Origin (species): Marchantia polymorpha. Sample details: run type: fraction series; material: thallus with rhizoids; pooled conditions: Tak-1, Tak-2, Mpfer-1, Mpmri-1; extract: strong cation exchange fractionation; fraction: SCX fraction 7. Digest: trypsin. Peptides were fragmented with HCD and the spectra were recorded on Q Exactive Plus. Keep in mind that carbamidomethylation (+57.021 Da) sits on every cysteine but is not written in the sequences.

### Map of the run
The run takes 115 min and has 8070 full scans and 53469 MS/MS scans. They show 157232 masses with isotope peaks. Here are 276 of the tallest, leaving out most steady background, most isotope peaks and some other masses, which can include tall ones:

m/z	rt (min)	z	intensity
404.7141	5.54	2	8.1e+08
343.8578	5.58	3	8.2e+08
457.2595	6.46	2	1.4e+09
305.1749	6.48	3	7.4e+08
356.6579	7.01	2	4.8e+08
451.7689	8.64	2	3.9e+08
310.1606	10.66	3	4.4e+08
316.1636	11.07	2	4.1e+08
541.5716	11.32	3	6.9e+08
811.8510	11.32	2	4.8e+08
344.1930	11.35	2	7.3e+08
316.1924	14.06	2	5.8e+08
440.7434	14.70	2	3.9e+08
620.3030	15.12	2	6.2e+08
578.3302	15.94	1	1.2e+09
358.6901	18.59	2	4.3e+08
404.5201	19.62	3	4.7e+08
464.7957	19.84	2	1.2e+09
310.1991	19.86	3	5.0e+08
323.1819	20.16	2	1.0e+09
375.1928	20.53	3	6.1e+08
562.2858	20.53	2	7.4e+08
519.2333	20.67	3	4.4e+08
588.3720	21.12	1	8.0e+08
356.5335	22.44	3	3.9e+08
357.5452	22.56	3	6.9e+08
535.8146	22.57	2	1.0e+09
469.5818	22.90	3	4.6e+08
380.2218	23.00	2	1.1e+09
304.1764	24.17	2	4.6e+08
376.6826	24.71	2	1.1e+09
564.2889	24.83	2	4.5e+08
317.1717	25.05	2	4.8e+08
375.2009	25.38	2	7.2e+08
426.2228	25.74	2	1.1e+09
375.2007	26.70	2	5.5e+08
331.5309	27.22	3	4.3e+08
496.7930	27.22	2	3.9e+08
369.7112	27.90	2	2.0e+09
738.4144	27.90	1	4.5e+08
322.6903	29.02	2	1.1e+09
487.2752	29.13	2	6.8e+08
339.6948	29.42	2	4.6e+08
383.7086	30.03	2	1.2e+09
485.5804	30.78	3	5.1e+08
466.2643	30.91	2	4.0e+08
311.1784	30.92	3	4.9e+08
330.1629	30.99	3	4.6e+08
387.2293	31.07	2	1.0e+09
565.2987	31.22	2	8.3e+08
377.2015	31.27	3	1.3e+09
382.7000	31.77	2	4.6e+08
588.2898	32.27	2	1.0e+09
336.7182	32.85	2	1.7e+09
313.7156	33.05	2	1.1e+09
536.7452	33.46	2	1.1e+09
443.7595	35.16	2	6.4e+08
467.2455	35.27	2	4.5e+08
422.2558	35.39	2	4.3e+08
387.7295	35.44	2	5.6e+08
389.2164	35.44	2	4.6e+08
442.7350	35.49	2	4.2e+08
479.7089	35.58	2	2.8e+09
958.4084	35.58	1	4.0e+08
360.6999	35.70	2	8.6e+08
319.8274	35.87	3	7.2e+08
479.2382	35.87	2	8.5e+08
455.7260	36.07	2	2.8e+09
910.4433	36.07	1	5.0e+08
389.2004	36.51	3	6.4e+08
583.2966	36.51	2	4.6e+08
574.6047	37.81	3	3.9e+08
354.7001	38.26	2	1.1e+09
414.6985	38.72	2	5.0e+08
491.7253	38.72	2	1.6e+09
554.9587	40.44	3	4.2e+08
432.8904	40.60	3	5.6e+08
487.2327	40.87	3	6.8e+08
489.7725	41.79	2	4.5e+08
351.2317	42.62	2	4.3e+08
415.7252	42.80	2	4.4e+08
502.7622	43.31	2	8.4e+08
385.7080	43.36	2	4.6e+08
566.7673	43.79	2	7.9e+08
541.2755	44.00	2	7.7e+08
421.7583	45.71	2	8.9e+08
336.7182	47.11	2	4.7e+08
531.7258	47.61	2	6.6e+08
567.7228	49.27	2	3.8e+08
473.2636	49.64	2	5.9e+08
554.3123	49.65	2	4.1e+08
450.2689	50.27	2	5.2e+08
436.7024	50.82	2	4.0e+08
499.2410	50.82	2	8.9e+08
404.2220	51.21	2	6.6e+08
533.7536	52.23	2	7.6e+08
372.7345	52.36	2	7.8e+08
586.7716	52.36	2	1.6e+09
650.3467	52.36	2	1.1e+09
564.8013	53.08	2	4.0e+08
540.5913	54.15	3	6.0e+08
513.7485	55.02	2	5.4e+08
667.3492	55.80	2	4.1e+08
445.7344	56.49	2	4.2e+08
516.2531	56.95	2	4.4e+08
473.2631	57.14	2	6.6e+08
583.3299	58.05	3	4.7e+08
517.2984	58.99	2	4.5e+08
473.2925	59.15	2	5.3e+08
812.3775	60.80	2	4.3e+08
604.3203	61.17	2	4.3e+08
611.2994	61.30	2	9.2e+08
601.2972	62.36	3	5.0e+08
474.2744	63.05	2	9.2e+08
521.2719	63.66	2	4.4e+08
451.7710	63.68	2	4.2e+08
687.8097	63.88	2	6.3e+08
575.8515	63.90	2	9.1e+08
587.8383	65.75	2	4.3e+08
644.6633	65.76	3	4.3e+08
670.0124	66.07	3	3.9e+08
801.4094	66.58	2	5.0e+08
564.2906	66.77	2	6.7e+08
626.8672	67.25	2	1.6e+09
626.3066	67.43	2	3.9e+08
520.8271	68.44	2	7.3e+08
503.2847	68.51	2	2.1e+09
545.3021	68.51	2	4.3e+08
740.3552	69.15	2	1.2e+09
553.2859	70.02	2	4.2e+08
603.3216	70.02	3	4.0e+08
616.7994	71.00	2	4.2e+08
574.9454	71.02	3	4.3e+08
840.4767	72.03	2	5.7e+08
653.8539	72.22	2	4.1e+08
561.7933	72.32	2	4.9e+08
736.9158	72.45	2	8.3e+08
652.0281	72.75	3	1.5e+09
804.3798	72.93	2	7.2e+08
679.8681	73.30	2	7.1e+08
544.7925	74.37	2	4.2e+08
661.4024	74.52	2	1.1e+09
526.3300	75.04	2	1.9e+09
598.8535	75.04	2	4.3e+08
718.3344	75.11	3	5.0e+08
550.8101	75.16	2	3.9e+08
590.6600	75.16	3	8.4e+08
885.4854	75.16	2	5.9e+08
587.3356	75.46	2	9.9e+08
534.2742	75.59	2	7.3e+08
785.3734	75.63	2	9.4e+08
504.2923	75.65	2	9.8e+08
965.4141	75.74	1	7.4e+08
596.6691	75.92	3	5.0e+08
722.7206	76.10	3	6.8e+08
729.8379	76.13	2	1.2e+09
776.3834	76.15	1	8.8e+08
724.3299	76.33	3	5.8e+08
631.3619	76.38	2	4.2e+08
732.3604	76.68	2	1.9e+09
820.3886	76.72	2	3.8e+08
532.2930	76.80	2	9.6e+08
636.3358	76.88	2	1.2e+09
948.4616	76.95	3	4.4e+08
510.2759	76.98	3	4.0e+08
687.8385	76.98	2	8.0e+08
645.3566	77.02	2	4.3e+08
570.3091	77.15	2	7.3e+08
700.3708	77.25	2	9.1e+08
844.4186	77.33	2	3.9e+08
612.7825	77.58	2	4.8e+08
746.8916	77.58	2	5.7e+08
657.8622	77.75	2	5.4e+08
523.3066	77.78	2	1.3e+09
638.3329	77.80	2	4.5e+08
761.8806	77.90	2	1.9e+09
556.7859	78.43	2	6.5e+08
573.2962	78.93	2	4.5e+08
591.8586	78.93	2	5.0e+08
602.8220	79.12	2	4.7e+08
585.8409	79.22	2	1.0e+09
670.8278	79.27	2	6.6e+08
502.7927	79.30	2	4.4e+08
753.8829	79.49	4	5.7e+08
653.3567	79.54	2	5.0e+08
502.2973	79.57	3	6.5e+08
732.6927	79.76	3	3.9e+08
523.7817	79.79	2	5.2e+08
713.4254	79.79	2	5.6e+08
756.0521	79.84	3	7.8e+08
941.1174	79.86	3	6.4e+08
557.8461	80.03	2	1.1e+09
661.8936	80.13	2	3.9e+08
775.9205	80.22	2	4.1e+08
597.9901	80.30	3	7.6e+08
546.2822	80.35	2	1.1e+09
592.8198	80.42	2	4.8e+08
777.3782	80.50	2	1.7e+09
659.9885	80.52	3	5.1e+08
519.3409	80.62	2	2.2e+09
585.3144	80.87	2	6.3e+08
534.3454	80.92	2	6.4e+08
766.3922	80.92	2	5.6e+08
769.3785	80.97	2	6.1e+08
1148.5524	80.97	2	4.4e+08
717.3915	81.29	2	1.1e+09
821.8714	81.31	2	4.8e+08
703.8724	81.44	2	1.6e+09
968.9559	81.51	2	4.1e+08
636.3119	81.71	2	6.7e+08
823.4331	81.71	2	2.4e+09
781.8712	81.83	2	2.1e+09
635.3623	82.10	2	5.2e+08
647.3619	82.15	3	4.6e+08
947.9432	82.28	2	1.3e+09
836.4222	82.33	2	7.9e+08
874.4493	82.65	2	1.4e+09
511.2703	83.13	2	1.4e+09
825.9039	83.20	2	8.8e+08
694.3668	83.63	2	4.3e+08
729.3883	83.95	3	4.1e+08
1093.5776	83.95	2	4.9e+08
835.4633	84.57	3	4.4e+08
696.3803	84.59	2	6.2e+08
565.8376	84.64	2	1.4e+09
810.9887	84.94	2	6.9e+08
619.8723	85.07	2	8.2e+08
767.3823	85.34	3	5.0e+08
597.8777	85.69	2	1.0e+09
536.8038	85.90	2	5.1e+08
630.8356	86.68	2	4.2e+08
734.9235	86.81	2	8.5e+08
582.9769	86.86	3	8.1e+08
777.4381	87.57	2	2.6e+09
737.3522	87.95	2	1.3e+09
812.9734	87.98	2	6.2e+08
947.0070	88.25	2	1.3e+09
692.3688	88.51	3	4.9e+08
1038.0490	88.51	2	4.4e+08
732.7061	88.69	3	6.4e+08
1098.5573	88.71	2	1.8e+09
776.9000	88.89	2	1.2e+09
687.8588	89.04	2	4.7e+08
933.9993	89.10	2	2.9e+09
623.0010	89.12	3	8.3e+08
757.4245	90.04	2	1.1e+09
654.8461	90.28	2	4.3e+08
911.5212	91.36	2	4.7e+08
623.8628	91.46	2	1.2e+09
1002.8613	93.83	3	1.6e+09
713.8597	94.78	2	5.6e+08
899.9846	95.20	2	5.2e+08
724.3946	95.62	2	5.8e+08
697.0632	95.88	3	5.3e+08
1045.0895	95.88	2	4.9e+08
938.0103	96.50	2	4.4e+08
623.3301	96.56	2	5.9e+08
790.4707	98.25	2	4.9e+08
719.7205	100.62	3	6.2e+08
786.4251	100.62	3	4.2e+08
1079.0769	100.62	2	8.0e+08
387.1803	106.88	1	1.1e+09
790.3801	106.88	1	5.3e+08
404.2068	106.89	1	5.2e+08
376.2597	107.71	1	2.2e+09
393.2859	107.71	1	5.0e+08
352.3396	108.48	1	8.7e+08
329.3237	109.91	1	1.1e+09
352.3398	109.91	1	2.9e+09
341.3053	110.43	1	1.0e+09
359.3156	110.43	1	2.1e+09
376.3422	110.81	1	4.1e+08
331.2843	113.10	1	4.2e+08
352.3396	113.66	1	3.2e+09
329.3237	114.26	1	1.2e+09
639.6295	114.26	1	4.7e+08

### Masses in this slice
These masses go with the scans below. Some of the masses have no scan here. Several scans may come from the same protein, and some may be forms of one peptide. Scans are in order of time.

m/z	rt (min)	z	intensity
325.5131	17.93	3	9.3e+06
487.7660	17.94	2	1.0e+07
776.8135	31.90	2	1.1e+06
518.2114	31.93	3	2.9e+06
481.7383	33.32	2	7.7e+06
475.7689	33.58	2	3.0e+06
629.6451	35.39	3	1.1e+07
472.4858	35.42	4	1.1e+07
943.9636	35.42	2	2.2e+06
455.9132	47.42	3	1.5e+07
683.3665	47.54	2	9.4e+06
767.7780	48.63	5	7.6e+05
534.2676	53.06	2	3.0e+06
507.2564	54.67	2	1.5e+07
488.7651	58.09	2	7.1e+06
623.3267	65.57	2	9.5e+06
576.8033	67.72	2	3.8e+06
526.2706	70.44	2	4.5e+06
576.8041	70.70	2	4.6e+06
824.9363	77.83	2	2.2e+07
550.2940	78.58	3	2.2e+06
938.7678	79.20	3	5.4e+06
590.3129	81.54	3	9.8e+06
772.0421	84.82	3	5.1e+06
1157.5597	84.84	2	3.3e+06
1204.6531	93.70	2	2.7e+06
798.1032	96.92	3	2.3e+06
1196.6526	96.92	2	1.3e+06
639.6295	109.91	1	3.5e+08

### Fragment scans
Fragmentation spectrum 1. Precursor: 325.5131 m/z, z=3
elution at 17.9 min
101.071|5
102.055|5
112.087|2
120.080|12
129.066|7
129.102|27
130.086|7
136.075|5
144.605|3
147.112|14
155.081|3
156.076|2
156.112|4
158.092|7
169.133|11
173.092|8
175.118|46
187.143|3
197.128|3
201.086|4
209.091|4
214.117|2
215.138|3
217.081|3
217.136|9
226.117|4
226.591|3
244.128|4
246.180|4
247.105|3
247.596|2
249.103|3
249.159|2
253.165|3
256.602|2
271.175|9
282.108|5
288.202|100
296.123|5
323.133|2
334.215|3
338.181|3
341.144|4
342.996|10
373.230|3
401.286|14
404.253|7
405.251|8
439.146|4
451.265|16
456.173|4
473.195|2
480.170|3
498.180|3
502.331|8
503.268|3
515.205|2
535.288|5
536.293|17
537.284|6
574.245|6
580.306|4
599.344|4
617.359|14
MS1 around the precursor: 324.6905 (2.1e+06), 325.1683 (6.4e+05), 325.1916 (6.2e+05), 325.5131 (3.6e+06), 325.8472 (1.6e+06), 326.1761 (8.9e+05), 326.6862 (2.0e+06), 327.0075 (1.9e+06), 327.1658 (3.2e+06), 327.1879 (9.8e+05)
Best candidate: NDKDTLIR [high]
Peaks accounted for: 175.118: y1+, 288.202: y2+, 144.605: y2++, 401.286: y3+, 502.331: y4+, 617.359: y5+, 373.230: y6++, 473.195: b4+, 574.245: b5+, 158.092: y1-NH3+, 271.175: y2-NH3+, 599.344: y5-H2O+, 341.144: b3-NH3+, 456.173: b4-NH3+, 187.143: internal-TL-CO, 197.128: internal-TL-H2O, 215.138: internal-TL, 217.081: internal-DT, 244.128: internal-DK, 112.087: imm(R-NH3)

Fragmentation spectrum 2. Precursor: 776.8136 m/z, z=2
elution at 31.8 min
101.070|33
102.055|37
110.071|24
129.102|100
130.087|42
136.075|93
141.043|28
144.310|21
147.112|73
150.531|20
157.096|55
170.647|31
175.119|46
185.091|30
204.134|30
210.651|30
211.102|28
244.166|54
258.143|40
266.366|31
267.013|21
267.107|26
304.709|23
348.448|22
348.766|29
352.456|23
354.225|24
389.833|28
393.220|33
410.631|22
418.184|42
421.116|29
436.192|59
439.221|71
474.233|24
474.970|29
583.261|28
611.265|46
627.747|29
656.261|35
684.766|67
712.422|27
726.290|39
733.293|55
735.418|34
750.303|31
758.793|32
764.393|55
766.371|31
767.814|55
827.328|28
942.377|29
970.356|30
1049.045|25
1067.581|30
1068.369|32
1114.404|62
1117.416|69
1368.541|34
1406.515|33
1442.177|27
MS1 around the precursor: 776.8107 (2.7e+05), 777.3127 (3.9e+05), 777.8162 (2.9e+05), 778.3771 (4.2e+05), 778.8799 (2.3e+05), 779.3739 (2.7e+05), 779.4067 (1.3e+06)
Best candidate: SPGGHFEDDGDYEK [high]
Peaks accounted for: 147.112: y1+, 439.221: y3+, 611.265: y5+, 726.290: y6+, 970.356: y8+, 1117.416: y9+, 627.747: y10++, 656.261: y11++, 1368.541: y12+, 684.766: y12++, 733.293: y13++, 185.091: b2+, 436.192: b5+, 583.261: b6+, 827.328: b8+, 1114.404: b11+, 1406.515: b13+, 129.102: y1-H2O+, 130.087: y1-NH3+, 258.143: y2-H2O+, 418.184: b5-H2O+, 157.096: a2+, 102.055: imm(E), 110.071: imm(H), 136.075: imm(Y)

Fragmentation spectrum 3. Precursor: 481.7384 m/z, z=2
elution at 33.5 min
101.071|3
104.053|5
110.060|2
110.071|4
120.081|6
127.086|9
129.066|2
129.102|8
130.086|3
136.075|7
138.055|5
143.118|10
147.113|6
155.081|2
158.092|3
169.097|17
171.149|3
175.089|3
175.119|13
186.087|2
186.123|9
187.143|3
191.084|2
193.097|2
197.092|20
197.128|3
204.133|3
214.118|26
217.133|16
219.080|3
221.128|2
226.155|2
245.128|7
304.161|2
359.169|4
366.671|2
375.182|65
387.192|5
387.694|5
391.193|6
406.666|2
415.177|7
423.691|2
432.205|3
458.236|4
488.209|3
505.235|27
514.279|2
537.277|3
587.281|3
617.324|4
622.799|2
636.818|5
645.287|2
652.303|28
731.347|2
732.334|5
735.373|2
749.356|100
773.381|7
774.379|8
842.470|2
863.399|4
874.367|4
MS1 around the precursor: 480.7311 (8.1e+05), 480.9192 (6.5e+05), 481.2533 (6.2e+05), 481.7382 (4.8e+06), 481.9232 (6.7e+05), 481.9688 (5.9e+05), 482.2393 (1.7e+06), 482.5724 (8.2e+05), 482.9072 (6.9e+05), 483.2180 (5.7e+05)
Best candidate: VNPFNSER [high]
Peaks accounted for: 175.119: y1+, 304.161: y2+, 391.193: y3+, 505.235: y4+, 652.303: y5+, 749.356: y6+, 375.182: y6++, 863.399: y7+, 432.205: y7++, 214.118: b2+, 458.236: b4+, 158.092: y1-NH3+, 488.209: y4-NH3+, 731.347: y6-H2O+, 732.334: y6-NH3+, 366.671: y6-NH3++, 423.691: y7-NH3++, 197.092: b2-NH3+, 186.123: a2+, 217.133: internal-PF-CO, 245.128: internal-PF, 359.169: internal-NPF, 120.081: imm(F)

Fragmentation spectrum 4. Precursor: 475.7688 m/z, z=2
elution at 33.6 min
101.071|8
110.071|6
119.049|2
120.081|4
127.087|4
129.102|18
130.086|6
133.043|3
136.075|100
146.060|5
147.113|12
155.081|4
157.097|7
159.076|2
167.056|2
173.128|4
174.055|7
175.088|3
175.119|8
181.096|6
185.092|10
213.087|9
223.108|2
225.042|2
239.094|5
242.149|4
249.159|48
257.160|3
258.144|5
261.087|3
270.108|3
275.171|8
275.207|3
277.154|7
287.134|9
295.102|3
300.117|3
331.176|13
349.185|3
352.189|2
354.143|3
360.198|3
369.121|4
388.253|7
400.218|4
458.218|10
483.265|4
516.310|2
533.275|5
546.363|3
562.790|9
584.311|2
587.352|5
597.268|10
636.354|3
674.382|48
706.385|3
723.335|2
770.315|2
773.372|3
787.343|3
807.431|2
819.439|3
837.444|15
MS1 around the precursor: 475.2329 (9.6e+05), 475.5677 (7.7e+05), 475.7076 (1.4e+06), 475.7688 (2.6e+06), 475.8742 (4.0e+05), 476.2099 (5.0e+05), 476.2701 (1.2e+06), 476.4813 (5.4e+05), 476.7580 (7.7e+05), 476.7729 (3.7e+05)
Best candidate: LYSAQLQK [high]
Peaks accounted for: 147.113: y1+, 275.171: y2+, 388.253: y3+, 516.310: y4+, 587.352: y5+, 674.382: y6+, 837.444: y7+, 277.154: b2+, 129.102: y1-H2O+, 130.086: y1-NH3+, 257.160: y2-H2O+, 258.144: y2-NH3+, 819.439: y7-H2O+, 249.159: a2+, 159.076: internal-SA, 242.149: internal-QL, 287.134: internal-SAQ, 400.218: internal-SAQL, 101.071: imm(Q), 136.075: imm(Y)

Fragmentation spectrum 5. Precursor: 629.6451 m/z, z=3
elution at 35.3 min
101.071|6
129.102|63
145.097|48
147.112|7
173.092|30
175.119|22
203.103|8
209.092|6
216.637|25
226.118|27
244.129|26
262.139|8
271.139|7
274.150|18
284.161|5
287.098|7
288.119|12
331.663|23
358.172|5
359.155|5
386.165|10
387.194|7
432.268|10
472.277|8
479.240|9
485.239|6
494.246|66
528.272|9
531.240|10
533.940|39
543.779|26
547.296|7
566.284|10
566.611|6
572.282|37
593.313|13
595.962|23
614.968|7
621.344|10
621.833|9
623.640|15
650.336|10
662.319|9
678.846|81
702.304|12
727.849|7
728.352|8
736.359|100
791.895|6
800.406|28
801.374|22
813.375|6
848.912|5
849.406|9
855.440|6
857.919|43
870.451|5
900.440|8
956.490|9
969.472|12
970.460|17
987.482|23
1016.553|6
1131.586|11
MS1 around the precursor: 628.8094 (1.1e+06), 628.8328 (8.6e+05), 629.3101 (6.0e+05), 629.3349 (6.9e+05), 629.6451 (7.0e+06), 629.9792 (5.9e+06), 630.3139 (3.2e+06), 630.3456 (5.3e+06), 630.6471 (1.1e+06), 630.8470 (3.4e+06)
Best candidate: TADKDGNVVPLDDDTRR [high]
Peaks accounted for: 175.119: y1+, 432.268: y3+, 216.637: y3++, 547.296: y4+, 274.150: y4++, 662.319: y5+, 331.663: y5++, 987.482: y8+, 494.246: y8++, 543.779: y9++, 593.313: y10++, 650.336: y11++, 678.846: y12++, 736.359: y13++, 800.406: y14++, 533.940: y14+++, 857.919: y15++, 572.282: y15+++, 595.962: y16+++, 173.092: b2+, 288.119: b3+, 531.240: b5+, 702.304: b7+, 801.374: b8+, 900.440: b9+, 969.472: y8-H2O+, 970.460: y8-NH3+, 485.239: y8-H2O++, 727.849: y13-NH3++, 791.895: y14-NH3++, 848.912: y15-H2O++, 849.406: y15-NH3++, 145.097: a2+, 623.640: precursor-H2O+++, 244.129: internal-DK, 271.139: internal-GNV, 287.098: internal-DGN, 359.155: internal-DKD, 386.165: internal-DGNV, 728.352: y13-NH3++ isotope

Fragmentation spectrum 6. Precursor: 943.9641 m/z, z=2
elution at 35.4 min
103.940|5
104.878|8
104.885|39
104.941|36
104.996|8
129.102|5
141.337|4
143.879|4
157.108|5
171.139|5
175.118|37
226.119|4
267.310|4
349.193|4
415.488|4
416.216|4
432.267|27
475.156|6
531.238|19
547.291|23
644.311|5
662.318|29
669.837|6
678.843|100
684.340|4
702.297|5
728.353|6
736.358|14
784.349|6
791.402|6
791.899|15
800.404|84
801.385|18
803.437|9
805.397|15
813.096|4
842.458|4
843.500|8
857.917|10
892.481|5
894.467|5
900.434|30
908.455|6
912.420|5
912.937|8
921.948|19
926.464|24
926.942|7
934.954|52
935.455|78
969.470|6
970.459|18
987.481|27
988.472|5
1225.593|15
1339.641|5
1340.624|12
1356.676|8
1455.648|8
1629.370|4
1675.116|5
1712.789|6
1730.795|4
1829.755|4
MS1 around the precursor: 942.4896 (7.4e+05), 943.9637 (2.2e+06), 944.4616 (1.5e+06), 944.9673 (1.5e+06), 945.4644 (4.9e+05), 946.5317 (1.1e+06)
The same neutral mass as scan 5, in a different charge state and at about the same time. Shared peaks include scan 5's y3+, y4+, y5+, y8+, y12++, y13++, y14++ and y15++.
Best candidate: TADKDGNVVPLDDDTRR [high]
Peaks accounted for: 175.118: y1+, 432.267: y3+, 547.291: y4+, 662.318: y5+, 987.481: y8+, 1356.676: y12+, 678.843: y12++, 736.358: y13++, 800.404: y14++, 857.917: y15++, 416.216: b4+, 531.238: b5+, 702.297: b7+, 900.434: b9+, 1225.593: b12+, 1340.624: b13+, 1455.648: b14+, 1712.789: b16+, 157.108: y1-H2O+, 644.311: y5-H2O+, 969.470: y8-H2O+, 970.459: y8-NH3+, 1339.641: y12-NH3+, 669.837: y12-H2O++, 791.402: y14-H2O++, 791.899: y14-NH3++, 784.349: b8-NH3+, 934.954: precursor-H2O++, 935.455: precursor-NH3++

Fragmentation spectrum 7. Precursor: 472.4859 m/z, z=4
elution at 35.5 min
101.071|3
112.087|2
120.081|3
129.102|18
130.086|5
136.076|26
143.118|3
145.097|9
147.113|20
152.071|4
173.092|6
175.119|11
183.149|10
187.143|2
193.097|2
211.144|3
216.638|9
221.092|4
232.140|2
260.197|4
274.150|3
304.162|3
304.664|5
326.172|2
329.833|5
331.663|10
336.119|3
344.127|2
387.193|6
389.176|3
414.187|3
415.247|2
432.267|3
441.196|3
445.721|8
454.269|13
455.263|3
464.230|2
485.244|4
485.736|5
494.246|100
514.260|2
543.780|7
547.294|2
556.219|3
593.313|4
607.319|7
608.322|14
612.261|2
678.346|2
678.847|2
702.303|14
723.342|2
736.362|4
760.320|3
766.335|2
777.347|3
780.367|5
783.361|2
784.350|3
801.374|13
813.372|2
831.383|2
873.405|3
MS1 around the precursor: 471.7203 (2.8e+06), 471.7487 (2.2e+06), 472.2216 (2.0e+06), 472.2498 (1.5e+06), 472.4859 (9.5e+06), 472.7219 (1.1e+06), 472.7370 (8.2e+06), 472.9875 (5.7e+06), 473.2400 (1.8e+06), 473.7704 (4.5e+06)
The same neutral mass as scan 6, in a different charge state and at about the same time. The peaks in common include scan 6's b7+, y1+, y3+, y4+, y12++ and y13++.
Best candidate: TADKDGNVVPLDDDTRR [high]
Peaks accounted for: 175.119: y1+, 432.267: y3+, 216.638: y3++, 547.294: y4+, 274.150: y4++, 331.663: y5++, 777.347: y6+, 389.176: y6++, 445.721: y7++, 494.246: y8++, 329.833: y8+++, 543.780: y9++, 593.313: y10++, 678.847: y12++, 736.362: y13++, 173.092: b2+, 702.303: b7+, 801.374: b8+, 760.320: y6-NH3+, 873.405: y7-NH3+, 485.244: y8-H2O++, 485.736: y8-NH3++, 783.361: b8-H2O+, 784.350: b8-NH3+, 145.097: a2+, 183.149: internal-PL-CO, 211.144: internal-PL, 326.172: internal-PLD, 441.196: internal-PLDD, 112.087: imm(R-NH3)

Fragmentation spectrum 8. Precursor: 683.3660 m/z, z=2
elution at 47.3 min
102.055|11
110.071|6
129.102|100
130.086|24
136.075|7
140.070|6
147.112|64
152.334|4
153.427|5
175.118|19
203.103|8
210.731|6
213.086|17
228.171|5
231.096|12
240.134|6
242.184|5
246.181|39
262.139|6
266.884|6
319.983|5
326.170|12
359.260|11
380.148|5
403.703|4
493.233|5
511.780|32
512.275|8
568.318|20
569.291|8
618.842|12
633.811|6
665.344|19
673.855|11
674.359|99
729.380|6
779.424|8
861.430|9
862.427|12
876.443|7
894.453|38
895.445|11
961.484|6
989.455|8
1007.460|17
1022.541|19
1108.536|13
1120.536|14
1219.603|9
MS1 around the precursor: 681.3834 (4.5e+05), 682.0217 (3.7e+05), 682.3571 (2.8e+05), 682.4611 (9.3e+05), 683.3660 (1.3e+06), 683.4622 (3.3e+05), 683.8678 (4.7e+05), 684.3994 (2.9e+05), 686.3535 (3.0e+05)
Best candidate: ETLKDQYEIVK [high]
Peaks accounted for: 147.112: y1+, 246.181: y2+, 359.260: y3+, 779.424: y6+, 894.453: y7+, 1022.541: y8+, 511.780: y8++, 568.318: y9++, 618.842: y10++, 231.096: b2+, 1007.460: b8+, 1120.536: b9+, 1219.603: b10+, 129.102: y1-H2O+, 130.086: y1-NH3+, 228.171: y2-H2O+, 876.443: y7-H2O+, 213.086: b2-H2O+, 326.170: b3-H2O+, 569.291: b5-H2O+, 989.455: b8-H2O+, 102.055: a1+, 203.103: a2+, 674.359: precursor-H2O++, 242.184: internal-LK, 136.075: imm(Y)

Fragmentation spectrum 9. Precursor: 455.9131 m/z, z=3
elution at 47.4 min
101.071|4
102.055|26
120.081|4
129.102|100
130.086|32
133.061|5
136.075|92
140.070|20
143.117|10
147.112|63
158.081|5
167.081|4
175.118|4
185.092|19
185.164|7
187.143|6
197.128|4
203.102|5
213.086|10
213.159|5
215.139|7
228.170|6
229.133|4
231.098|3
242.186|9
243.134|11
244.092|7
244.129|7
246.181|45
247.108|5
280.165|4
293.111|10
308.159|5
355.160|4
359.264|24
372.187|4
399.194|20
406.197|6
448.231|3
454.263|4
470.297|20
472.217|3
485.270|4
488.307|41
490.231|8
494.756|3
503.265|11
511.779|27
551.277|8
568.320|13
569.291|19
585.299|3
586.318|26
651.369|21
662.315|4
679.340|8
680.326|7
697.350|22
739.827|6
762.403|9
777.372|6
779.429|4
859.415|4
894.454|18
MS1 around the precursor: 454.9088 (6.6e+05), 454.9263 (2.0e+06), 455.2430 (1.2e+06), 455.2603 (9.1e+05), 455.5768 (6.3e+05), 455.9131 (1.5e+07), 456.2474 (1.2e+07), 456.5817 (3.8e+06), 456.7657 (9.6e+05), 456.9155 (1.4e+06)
Same neutral mass as scan 8, at another charge and at about the same time. The peaks in common include scan 8's b2+, y1+, y2+, y3+, y6+, y7+, y8++ and y9++.
Best candidate: ETLKDQYEIVK [high]
Peaks accounted for: 147.112: y1+, 246.181: y2+, 359.264: y3+, 488.307: y4+, 651.369: y5+, 779.429: y6+, 894.454: y7+, 511.779: y8++, 568.320: y9++, 231.098: b2+, 129.102: y1-H2O+, 130.086: y1-NH3+, 228.170: y2-H2O+, 470.297: y4-H2O+, 762.403: y6-NH3+, 503.265: y8-NH3++, 213.086: b2-H2O+, 454.263: b4-H2O+, 569.291: b5-H2O+, 697.350: b6-H2O+, 102.055: a1+, 203.102: a2+, 185.164: internal-IV-CO, 187.143: internal-TL-CO, 197.128: internal-TL-H2O, 213.159: internal-IV, 215.139: internal-TL, 242.186: internal-LK, 243.134: internal-EI, 244.092: internal-DQ, 244.129: internal-KD, 293.111: internal-YE, 372.187: internal-KDQ, 406.197: internal-YEI, 485.270: internal-LKDQ, 101.071: imm(Q), 136.075: imm(Y)

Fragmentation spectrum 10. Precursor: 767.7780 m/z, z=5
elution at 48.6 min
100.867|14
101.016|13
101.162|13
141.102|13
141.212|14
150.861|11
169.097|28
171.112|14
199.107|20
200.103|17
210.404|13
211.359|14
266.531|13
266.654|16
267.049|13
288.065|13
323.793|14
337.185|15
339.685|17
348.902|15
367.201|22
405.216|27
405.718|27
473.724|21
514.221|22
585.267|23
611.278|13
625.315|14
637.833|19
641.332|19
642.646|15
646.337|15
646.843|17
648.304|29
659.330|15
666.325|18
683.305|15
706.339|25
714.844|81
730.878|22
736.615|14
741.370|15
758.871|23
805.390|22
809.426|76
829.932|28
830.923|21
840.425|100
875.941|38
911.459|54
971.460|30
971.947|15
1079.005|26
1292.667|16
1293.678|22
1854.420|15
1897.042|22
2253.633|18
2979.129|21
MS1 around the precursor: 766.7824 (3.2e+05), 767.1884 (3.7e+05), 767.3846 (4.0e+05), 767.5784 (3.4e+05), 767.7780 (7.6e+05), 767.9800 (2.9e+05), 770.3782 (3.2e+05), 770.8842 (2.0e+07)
Best candidate: unidentified

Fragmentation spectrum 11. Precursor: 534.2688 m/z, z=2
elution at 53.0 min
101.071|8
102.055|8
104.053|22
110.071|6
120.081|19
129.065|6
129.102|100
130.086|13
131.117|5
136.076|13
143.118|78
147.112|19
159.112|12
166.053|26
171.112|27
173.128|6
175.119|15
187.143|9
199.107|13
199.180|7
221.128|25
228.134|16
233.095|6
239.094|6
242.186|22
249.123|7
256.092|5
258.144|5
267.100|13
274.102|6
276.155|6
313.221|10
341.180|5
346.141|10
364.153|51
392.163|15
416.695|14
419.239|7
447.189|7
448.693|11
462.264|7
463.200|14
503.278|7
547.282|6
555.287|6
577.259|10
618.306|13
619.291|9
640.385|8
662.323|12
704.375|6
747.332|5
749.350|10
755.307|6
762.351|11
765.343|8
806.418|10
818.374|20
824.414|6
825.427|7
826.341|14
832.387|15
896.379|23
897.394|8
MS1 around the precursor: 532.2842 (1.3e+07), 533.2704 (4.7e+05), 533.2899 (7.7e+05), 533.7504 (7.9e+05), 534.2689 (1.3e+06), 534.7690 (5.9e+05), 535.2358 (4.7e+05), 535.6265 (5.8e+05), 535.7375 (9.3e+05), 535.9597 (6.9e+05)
Best candidate: LKAPFM[Oxidation]PTM[Oxidation] [high]
Peaks accounted for: 166.053: y1+, 267.100: y2+, 364.153: y3+, 755.307: y6+, 826.341: y7+, 242.186: b2+, 313.221: b3+, 704.375: b6+, 102.055: y1-CH4SO+, 346.141: y3-H2O+, 447.189: y4-CH4SO+, 762.351: y7-CH4SO+, 392.163: internal-PFM[Oxidation], 463.200: internal-APFM[Oxidation], 104.053: imm(M), 120.081: imm(F)

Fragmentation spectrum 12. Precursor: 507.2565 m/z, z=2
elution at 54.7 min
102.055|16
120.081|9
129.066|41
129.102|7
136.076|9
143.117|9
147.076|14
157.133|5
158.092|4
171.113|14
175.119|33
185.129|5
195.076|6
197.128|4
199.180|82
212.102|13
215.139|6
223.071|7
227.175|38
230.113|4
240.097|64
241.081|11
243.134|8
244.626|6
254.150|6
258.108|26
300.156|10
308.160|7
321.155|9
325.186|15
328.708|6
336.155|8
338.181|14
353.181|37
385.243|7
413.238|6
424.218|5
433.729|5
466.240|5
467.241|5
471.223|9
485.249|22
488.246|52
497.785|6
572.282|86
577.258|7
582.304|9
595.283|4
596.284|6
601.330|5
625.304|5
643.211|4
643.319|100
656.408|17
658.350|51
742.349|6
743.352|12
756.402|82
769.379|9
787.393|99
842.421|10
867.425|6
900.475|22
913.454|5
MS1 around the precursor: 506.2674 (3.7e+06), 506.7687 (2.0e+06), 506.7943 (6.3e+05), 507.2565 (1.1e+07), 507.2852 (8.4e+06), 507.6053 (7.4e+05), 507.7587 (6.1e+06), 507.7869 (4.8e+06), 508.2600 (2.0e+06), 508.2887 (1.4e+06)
Best candidate: EQLASFYR [high]
Peaks accounted for: 175.119: y1+, 338.181: y2+, 485.249: y3+, 572.282: y4+, 643.319: y5+, 756.402: y6+, 258.108: b2+, 158.092: y1-NH3+, 321.155: y2-NH3+, 467.241: y3-H2O+, 625.304: y5-H2O+, 433.729: y7-H2O++, 240.097: b2-H2O+, 241.081: b2-NH3+, 353.181: b3-H2O+, 424.218: b4-H2O+, 102.055: a1+, 230.113: a2+, 157.133: internal-LA-CO, 185.129: internal-LA, 120.081: imm(F), 136.076: imm(Y)
Apparently also in the isolation window: ILEGLPSER, 2+, precursor 507.29. Ions: 227.175: b2+, 413.238: b4+, 488.246: y4+, 601.330: y5+, 658.350: y6+, 787.393: y7+, 900.475: y8+

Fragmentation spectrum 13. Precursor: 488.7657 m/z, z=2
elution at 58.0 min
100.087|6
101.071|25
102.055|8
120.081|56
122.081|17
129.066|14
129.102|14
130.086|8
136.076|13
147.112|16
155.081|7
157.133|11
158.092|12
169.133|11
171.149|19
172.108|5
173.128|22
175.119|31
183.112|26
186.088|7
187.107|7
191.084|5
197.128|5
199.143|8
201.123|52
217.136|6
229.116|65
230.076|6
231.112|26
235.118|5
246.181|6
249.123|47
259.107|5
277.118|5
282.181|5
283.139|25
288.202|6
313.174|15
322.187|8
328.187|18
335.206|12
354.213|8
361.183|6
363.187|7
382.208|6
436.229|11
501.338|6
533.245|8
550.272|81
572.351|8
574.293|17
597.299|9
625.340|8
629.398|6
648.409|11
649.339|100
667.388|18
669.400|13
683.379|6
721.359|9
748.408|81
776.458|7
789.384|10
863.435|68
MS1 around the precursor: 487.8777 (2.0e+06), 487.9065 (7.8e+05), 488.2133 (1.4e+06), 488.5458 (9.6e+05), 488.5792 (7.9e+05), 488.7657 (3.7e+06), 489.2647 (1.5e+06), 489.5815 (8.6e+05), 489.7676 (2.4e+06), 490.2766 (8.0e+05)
Best candidate: LDVVNNFR [high]
Peaks accounted for: 175.119: y1+, 322.187: y2+, 436.229: y3+, 550.272: y4+, 649.339: y5+, 748.408: y6+, 863.435: y7+, 229.116: b2+, 328.187: b3+, 158.092: y1-NH3+, 533.245: y4-NH3+, 201.123: a2+, 171.149: internal-VV-CO, 199.143: internal-VV, 120.081: imm(F)

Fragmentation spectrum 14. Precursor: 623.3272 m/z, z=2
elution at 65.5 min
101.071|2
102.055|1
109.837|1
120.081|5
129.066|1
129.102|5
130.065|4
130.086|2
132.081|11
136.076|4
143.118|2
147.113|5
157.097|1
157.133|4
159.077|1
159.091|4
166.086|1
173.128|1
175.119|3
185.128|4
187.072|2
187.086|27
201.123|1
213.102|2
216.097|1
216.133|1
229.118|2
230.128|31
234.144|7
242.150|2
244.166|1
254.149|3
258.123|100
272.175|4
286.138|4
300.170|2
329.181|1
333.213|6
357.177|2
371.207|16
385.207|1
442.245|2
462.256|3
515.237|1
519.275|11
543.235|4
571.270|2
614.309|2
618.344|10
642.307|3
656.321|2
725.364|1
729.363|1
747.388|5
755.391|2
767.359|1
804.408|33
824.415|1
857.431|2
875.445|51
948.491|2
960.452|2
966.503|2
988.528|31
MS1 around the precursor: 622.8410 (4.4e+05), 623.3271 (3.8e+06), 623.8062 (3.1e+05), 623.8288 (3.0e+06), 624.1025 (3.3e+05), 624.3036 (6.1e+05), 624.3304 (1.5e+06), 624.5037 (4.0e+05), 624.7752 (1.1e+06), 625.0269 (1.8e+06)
Best candidate: AWIAGEVGEVSK [high]
Peaks accounted for: 147.113: y1+, 234.144: y2+, 333.213: y3+, 462.256: y4+, 519.275: y5+, 618.344: y6+, 747.388: y7+, 804.408: y8+, 875.445: y9+, 988.528: y10+, 258.123: b2+, 371.207: b3+, 442.245: b4+, 129.102: y1-H2O+, 130.086: y1-NH3+, 216.133: y2-H2O+, 857.431: y9-H2O+, 230.128: a2+, 101.071: internal-AG-CO, 129.066: internal-AG, 157.097: internal-VG, 157.133: internal-IA-CO, 159.077: internal-GE-CO, 185.128: internal-IA, 187.072: internal-GE, 201.123: internal-EV-CO, 229.118: internal-EV, 242.150: internal-IAG, 272.175: internal-WI-CO, 286.138: internal-GEV, 300.170: internal-WI, 357.177: internal-AGEV, 385.207: internal-VGEV, 102.055: imm(E), 159.091: imm(W)

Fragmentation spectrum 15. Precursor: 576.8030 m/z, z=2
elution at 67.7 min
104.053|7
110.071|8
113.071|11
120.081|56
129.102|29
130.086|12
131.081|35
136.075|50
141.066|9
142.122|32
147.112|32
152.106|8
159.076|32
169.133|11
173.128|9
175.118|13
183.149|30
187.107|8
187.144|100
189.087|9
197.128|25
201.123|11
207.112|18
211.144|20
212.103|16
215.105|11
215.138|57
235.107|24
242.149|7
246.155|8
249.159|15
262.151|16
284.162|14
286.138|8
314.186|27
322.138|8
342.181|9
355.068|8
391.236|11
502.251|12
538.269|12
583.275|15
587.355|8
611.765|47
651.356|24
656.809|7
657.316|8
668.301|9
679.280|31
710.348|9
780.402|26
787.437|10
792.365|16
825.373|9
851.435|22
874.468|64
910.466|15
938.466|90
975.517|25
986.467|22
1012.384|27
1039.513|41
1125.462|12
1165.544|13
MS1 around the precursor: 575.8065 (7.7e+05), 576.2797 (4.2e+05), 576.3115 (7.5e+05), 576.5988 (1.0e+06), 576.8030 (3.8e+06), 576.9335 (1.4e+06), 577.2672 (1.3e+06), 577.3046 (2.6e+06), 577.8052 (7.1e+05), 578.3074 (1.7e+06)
Best candidate: ITSAELM[Oxidation]MLK [fairly high]; ITSAELMM[Oxidation]LK [very low]
Fragments explained for the first candidate: 147.112: y1+, 391.236: y3+, 538.269: y4+, 651.356: y5+, 780.402: y6+, 851.435: y7+, 938.466: y8+, 1039.513: y9+, 215.138: b2+, 502.251: b5+, 129.102: y1-H2O+, 130.086: y1-NH3+, 587.355: y5-CH4SO+, 787.437: y7-CH4SO+, 874.468: y8-CH4SO+, 975.517: y9-CH4SO+, 197.128: b2-H2O+, 284.162: b3-H2O+, 187.144: a2+, 104.053: imm(M)
Apparently also in the isolation window: VDAMFPDKDFSTEAR, 3+, precursor 576.93. Ions: 175.118: y1+, 246.155: y2+, 286.138: b3+, 710.348: y6+, 825.373: y7+, 1165.544: y10+

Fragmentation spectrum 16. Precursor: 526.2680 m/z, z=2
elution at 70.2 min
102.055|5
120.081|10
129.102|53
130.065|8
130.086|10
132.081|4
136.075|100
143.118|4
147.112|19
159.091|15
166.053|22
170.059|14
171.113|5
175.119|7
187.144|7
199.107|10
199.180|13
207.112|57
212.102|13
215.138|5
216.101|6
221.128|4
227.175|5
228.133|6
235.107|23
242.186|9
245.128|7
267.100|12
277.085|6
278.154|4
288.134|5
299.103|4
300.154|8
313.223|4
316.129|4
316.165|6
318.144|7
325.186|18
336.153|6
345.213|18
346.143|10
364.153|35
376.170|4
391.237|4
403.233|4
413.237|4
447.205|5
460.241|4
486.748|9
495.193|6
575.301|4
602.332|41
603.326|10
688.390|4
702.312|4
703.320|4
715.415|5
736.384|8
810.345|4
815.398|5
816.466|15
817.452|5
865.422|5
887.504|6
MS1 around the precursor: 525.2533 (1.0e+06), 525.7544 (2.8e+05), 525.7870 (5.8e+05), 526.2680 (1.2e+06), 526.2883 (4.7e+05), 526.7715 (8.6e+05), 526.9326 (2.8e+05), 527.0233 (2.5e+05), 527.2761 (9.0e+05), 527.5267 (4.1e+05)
Compared with scan 11, the neutral mass is about 16.00 Da lighter. Recurring here: scan 11's b2+, b3+, y1+, y2+ and y3+. Moved by the same mass: that scan's b6+ to 688.390, y7+ to 810.345.
Best candidate: LKAPFMPTM[Oxidation] [high]
Peaks accounted for: 166.053: y1+, 267.100: y2+, 364.153: y3+, 495.193: y4+, 810.345: y7+, 242.186: b2+, 313.223: b3+, 688.390: b6+, 102.055: y1-CH4SO+, 300.154: y3-CH4SO+, 346.143: y3-H2O+, 120.081: imm(F)

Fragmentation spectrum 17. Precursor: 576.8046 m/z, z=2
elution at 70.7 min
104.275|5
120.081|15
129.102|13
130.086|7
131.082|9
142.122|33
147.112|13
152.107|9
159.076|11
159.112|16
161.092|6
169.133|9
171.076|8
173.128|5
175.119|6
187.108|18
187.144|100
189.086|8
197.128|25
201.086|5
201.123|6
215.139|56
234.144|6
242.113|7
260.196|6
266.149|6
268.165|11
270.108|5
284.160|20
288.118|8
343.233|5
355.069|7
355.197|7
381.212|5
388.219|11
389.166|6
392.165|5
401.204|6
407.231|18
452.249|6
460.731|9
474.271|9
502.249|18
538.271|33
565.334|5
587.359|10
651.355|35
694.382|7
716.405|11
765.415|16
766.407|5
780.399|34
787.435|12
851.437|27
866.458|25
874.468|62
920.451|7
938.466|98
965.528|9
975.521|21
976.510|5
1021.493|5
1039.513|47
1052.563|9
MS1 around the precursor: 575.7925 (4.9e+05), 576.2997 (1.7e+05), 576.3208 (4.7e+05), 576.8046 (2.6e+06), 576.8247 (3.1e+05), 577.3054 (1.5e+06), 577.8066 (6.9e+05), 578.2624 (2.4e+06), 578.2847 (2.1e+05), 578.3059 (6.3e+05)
Same precursor as scan 15, but 3 min later. A modification may sit on another residue here, which would move the fragments between the two sites. The peaks in common include that scan's b5+, y1+, y4+, y5+, y6+, y7+, y8+ and y9+.
Best candidate: ITSAELMM[Oxidation]LK [fairly high]
Peaks accounted for: 147.112: y1+, 260.196: y2+, 407.231: y3+, 538.271: y4+, 651.355: y5+, 780.399: y6+, 851.437: y7+, 938.466: y8+, 1039.513: y9+, 215.139: b2+, 502.249: b5+, 129.102: y1-H2O+, 130.086: y1-NH3+, 343.233: y3-CH4SO+, 474.271: y4-CH4SO+, 587.359: y5-CH4SO+, 787.435: y7-CH4SO+, 874.468: y8-CH4SO+, 920.451: y8-H2O+, 460.731: y8-H2O++, 975.521: y9-CH4SO+, 1021.493: y9-H2O+, 197.128: b2-H2O+, 284.160: b3-H2O+, 355.197: b4-H2O+, 187.144: a2+, 131.082: internal-SA-CO, 159.076: internal-SA, 161.092: internal-TS-CO, 171.076: internal-TS-H2O, 189.086: internal-TS, 201.086: internal-AE, 270.108: internal-SAE-H2O, 288.118: internal-SAE, 389.166: internal-TSAE, 392.165: internal-LMM[Oxidation], 401.204: internal-SAEL

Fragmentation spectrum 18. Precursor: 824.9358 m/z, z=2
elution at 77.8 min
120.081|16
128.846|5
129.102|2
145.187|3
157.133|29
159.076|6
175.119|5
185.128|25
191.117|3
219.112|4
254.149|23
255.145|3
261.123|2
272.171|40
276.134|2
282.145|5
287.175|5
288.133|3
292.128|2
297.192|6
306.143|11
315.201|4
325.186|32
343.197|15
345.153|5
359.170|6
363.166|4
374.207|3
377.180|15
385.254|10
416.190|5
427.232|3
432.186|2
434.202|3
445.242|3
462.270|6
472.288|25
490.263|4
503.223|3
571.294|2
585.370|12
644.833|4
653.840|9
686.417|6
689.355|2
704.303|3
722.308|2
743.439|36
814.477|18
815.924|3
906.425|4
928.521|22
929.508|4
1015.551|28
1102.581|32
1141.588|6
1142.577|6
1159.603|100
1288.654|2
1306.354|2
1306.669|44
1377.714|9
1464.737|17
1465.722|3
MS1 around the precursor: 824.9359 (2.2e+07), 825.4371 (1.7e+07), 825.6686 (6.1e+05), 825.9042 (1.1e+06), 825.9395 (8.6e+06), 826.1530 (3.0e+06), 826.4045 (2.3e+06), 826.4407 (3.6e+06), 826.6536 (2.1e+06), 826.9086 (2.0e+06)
Best candidate: AISAFGSSNAGTISLPR [medium]; ALSAFGSSNAGTISLPR [very low]
Fragments explained for the first candidate: 175.119: y1+, 272.171: y2+, 385.254: y3+, 472.288: y4+, 585.370: y5+, 686.417: y6+, 743.439: y7+, 814.477: y8+, 928.521: y9+, 1015.551: y10+, 1102.581: y11+, 1159.603: y12+, 1306.669: y13+, 653.840: y13++, 689.355: y14++, 1464.737: y15+, 185.128: b2+, 343.197: b4+, 490.263: b5+, 906.425: b10+, 255.145: y2-NH3+, 1141.588: y12-H2O+, 1142.577: y12-NH3+, 1288.654: y13-H2O+, 644.833: y13-H2O++, 254.149: b3-H2O+, 325.186: b4-H2O+, 157.133: a2+, 315.201: a4+, 462.270: a5+, 815.924: precursor-H2O++, 159.076: internal-SA, 191.117: internal-AF-CO, 219.112: internal-AF, 276.134: internal-AFG, 288.133: internal-SAF-H2O, 292.128: internal-FGS, 306.143: internal-SAF, 363.166: internal-SAFG, 120.081: imm(F)

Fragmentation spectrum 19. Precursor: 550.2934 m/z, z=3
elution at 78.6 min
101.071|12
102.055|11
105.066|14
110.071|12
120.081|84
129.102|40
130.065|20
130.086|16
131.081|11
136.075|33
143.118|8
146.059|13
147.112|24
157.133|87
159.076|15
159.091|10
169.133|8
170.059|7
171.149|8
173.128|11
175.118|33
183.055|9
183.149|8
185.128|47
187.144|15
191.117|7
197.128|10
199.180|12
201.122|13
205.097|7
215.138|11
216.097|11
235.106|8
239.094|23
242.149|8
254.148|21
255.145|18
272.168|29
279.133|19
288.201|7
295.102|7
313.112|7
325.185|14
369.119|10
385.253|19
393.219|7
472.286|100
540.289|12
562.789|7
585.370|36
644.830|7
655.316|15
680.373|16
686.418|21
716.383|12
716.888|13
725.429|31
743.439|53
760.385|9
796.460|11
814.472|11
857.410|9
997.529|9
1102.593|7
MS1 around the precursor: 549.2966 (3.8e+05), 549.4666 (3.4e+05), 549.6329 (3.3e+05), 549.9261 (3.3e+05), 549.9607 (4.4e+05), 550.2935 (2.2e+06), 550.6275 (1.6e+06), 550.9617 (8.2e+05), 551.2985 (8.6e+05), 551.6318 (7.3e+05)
Best candidate: AISAFGSSNAGTISLPR [medium]; ALSAFGSSNAGTISLPR [very low]
Fragments explained for the first candidate: 175.118: y1+, 272.168: y2+, 385.253: y3+, 472.286: y4+, 585.370: y5+, 686.418: y6+, 743.439: y7+, 814.472: y8+, 185.128: b2+, 255.145: y2-NH3+, 725.429: y7-H2O+, 796.460: y8-H2O+, 644.830: y13-H2O++, 254.148: b3-H2O+, 325.185: b4-H2O+, 157.133: a2+, 131.081: internal-SA-CO, 159.076: internal-SA, 173.128: internal-IS-CO, 187.144: internal-TI-CO, 197.128: internal-TI-H2O, 201.122: internal-IS, 205.097: internal-FG, 215.138: internal-TI, 120.081: imm(F)

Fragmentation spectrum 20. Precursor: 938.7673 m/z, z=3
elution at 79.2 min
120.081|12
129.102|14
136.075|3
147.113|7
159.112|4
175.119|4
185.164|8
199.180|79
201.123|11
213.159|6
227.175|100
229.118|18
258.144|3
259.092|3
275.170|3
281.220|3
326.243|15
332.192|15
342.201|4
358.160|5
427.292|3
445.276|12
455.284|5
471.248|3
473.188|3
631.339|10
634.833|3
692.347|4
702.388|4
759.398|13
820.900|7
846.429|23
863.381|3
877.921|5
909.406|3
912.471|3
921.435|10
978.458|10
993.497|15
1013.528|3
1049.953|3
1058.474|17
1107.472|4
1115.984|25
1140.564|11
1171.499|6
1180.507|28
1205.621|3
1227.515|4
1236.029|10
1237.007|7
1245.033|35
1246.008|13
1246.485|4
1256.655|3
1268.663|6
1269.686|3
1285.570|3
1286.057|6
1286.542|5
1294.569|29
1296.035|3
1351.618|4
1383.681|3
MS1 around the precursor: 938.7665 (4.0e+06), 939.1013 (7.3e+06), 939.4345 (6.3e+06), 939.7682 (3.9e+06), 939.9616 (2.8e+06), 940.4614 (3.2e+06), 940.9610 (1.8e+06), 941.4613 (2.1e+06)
Best candidate: LLVEEDCNSNGAEDKFFSGAGELGQK [high]
Peaks accounted for: 147.113: y1+, 275.170: y2+, 332.192: y3+, 445.276: y4+, 631.339: y6+, 759.398: y8+, 846.429: y9+, 993.497: y10+, 1140.564: y11+, 1268.663: y12+, 634.833: y12++, 1383.681: y13+, 692.347: y13++, 820.900: y16++, 877.921: y17++, 921.435: y18++, 978.458: y19++, 1058.474: y20++, 1115.984: y21++, 1180.507: y22++, 1245.033: y23++, 1294.569: y24++, 863.381: y24+++, 227.175: b2+, 326.243: b3+, 455.284: b4+, 129.102: y1-H2O+, 258.144: y2-NH3+, 1049.953: y20-NH3++, 1107.472: y21-NH3++, 1171.499: y22-H2O++, 1236.029: y23-H2O++, 1286.057: y24-NH3++, 199.180: a2+, 427.292: a4+, 185.164: internal-LV-CO, 201.123: internal-VE-CO, 213.159: internal-LV, 229.118: internal-VE, 259.092: internal-EE, 342.201: internal-LVE, 358.160: internal-VEE, 473.188: internal-VEED, 120.081: imm(F)

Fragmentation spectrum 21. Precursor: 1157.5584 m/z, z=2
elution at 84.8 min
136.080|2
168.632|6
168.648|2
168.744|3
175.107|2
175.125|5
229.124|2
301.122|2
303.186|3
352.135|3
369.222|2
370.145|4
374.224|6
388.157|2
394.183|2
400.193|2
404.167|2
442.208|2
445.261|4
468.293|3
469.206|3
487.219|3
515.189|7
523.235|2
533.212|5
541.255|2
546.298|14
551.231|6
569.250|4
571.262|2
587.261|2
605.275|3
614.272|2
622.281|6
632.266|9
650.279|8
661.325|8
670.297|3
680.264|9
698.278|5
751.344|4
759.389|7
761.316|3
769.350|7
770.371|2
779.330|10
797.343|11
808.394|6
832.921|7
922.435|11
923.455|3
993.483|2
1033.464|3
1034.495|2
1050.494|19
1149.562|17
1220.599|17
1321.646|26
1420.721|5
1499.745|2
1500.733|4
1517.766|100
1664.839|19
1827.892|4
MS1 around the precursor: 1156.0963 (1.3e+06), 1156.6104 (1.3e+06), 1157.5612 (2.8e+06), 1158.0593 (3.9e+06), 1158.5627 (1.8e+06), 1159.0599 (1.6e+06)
Best candidate: VEGGGSYFPVTAVQNFDTAAQR [high]
Peaks accounted for: 546.298: y5+, 661.325: y6+, 808.394: y7+, 922.435: y8+, 1050.494: y9+, 1149.562: y10+, 1220.599: y11+, 1321.646: y12+, 1420.721: y13+, 1517.766: y14+, 759.389: y14++, 1664.839: y15+, 832.921: y15++, 1827.892: y16+, 650.279: b7+, 797.343: b8+, 1033.464: y9-NH3+, 1499.745: y14-H2O+, 1500.733: y14-NH3+, 1034.495: y20-H2O++, 469.206: b6-H2O+, 632.266: b7-H2O+, 779.330: b8-H2O+, 622.281: a7+, 769.350: a8+

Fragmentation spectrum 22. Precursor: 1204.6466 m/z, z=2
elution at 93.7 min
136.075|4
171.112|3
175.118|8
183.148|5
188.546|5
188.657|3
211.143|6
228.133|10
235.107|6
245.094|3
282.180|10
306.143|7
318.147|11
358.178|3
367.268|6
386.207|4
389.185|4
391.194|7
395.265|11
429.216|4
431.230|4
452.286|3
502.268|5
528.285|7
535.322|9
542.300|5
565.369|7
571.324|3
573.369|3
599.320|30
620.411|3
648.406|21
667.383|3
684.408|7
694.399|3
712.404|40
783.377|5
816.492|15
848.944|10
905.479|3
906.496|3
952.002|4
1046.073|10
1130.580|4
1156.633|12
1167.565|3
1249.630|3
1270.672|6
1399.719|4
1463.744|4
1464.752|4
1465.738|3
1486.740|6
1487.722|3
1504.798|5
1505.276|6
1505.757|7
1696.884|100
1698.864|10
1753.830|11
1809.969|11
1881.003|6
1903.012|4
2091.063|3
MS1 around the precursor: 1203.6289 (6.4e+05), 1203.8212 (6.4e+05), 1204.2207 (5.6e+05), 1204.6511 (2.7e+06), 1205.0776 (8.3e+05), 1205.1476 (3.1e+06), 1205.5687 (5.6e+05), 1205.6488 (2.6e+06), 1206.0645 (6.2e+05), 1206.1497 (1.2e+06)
Best candidate: GLM[Oxidation]PLAIPLSENPQDGSVTALLR [high]
Peaks accounted for: 175.118: y1+, 573.369: y5+, 816.492: y8+, 1156.633: y11+, 1270.672: y12+, 1399.719: y13+, 1486.740: y14+, 1696.884: y16+, 848.944: y16++, 1809.969: y17+, 905.479: y17++, 1881.003: y18+, 1046.073: y20++, 171.112: b2+, 318.147: b3+, 528.285: b5+, 599.320: b6+, 712.404: b7+, 535.322: b6-CH4SO+, 648.406: b7-CH4SO+, 694.399: b7-H2O+, 571.324: a6+, 684.408: a7+, 183.148: internal-PL-CO, 211.143: internal-PL, 245.094: internal-M[Oxidation]P, 282.180: internal-PLA, 358.178: internal-LM[Oxidation]P, 395.265: internal-PLAI, 429.216: internal-M[Oxidation]PLA

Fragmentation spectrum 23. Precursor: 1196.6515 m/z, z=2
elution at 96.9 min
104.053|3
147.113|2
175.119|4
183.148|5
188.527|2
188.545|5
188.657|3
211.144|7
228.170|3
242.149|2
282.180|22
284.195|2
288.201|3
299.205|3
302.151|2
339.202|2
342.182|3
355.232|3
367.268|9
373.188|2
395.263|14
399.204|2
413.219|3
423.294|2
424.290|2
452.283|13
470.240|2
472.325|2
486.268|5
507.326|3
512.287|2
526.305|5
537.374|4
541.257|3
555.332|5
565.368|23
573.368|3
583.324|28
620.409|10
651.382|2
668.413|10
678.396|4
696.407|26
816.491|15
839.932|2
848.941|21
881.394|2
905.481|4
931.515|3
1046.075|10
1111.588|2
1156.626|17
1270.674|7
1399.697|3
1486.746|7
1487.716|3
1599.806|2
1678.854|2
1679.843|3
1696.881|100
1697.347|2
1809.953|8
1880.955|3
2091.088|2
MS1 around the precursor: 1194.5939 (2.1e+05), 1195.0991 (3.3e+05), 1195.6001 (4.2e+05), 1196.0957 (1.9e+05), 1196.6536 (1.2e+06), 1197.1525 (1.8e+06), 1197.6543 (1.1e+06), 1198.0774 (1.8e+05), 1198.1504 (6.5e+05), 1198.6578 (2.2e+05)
Against scan 22, the neutral mass is about 15.99 Da lighter. Shared peaks include that scan's y12+, y13+, y14+, y16+, y16++, y17+, y17++ and y20++. Shifted by that mass: that scan's b3+ to 302.151, b5+ to 512.287, b6+ to 583.324, b7+ to 696.407.
Best candidate: GLMPLAIPLSENPQDGSVTALLR [high]
Peaks accounted for: 175.119: y1+, 288.201: y2+, 472.325: y4+, 573.368: y5+, 816.491: y8+, 931.515: y9+, 1156.626: y11+, 1270.674: y12+, 1399.697: y13+, 1486.746: y14+, 1599.806: y15+, 1696.881: y16+, 848.941: y16++, 1809.953: y17+, 905.481: y17++, 1046.075: y20++, 1111.588: y21++, 302.151: b3+, 399.204: b4+, 512.287: b5+, 583.324: b6+, 696.407: b7+, 1678.854: y16-H2O+, 1679.843: y16-NH3+, 839.932: y16-H2O++, 678.396: b7-H2O+, 555.332: a6+, 668.413: a7+, 183.148: internal-PL-CO, 211.144: internal-PL, 282.180: internal-PLA, 342.182: internal-LMP, 395.263: internal-PLAI, 413.219: internal-MPLA, 541.257: internal-PLSEN, 104.053: imm(M)

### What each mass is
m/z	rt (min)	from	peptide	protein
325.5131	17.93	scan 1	NDKDTLIR	Calcium-transporting ATPase (A0AAF6BNC2)
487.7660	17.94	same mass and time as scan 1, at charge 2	NDKDTLIR	Calcium-transporting ATPase (A0AAF6BNC2)
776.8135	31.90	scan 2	SPGGHFEDDGDYEK	Methyltransferase FkbM domain-containing protein (A0A176WP38)
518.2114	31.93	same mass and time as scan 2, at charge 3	SPGGHFEDDGDYEK	Methyltransferase FkbM domain-containing protein (A0A176WP38)
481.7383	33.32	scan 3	VNPFNSER	Calcium-transporting ATPase (A0AAF6BNC2)
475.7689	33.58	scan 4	LYSAQLQK	Germin-like protein (A0A176VS87)
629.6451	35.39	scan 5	TADKDGNVVPLDDDTRR	Calcium-transporting ATPase (A0AAF6BNC2)
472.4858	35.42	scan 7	TADKDGNVVPLDDDTRR	Calcium-transporting ATPase (A0AAF6BNC2)
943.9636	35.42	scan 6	TADKDGNVVPLDDDTRR	Calcium-transporting ATPase (A0AAF6BNC2)
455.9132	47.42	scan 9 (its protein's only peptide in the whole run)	ETLKDQYEIVK	Legumain prodomain domain-containing protein (A0AAF6AKD1) (rests on one peptide)
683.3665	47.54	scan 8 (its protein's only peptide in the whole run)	ETLKDQYEIVK	Legumain prodomain domain-containing protein (A0AAF6AKD1) (rests on one peptide)
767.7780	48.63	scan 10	unknown	-
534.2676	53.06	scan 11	LKAPFM[Oxidation]PTM[Oxidation]	Germin-like protein (A0A176VS87)
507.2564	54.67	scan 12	EQLASFYR	Uncharacterized protein (A0A176VV21)
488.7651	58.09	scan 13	LDVVNNFR	Methyltransferase FkbM domain-containing protein (A0A176WP38)
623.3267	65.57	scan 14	AWIAGEVGEVSK	Calcium-transporting ATPase (A0AAF6BNC2)
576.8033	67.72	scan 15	ITSAELM[Oxidation]MLK (site uncertain)	Germin-like protein (A0A176VS87)
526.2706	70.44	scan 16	LKAPFMPTM[Oxidation]	Germin-like protein (A0A176VS87)
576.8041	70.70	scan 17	ITSAELMM[Oxidation]LK	Germin-like protein (A0A176VS87)
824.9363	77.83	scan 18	AISAFGSSNAGTISLPR (I or L uncertain)	Germin-like protein (A0A176VS87)
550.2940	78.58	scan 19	AISAFGSSNAGTISLPR (I or L uncertain)	Germin-like protein (A0A176VS87)
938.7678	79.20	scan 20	LLVEEDCNSNGAEDKFFSGAGELGQK	Uncharacterized protein (A0A176VV21)
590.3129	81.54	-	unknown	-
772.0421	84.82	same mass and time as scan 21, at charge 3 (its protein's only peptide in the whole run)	VEGGGSYFPVTAVQNFDTAAQR	Plastid lipid-associated protein/fibrillin conserved domain-containing protein (A0A176VIU2) (rests on one peptide)
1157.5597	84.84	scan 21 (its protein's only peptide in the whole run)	VEGGGSYFPVTAVQNFDTAAQR	Plastid lipid-associated protein/fibrillin conserved domain-containing protein (A0A176VIU2) (rests on one peptide)
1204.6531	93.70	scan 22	GLM[Oxidation]PLAIPLSENPQDGSVTALLR	Uncharacterized protein (A0A176VV21)
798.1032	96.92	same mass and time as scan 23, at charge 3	GLMPLAIPLSENPQDGSVTALLR	Uncharacterized protein (A0A176VV21)
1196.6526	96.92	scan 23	GLMPLAIPLSENPQDGSVTALLR	Uncharacterized protein (A0A176VV21)
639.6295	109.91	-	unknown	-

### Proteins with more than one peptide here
- Scans 1, 3, 5, 6, 7 and 14: 4 peptides of Calcium-transporting ATPase (Mp_6g04050, A0AAF6BNC2). These scans cover residues 103-110, 465-476, 544-551 and 583-599 of its 1033 residues.
- Scans 2 and 13: 2 peptides of Methyltransferase FkbM domain-containing protein (AXG93_2528s1970, A0A176WP38). These scans cover residues 72-85 and 112-119 of its 405 residues.
- Scans 4, 11, 15, 16, 17, 18 and 19: 4 peptides of Germin-like protein (AXG93_1953s1310, A0A176VS87). These scans cover residues 149-156, 181-197 and 215-231 of its 231 residues.
- Scans 12, 20, 22 and 23: 3 peptides of Uncharacterized protein (AXG93_1964s1020, A0A176VV21). These scans cover residues 72-94, 128-153 and 316-323 of its 359 residues.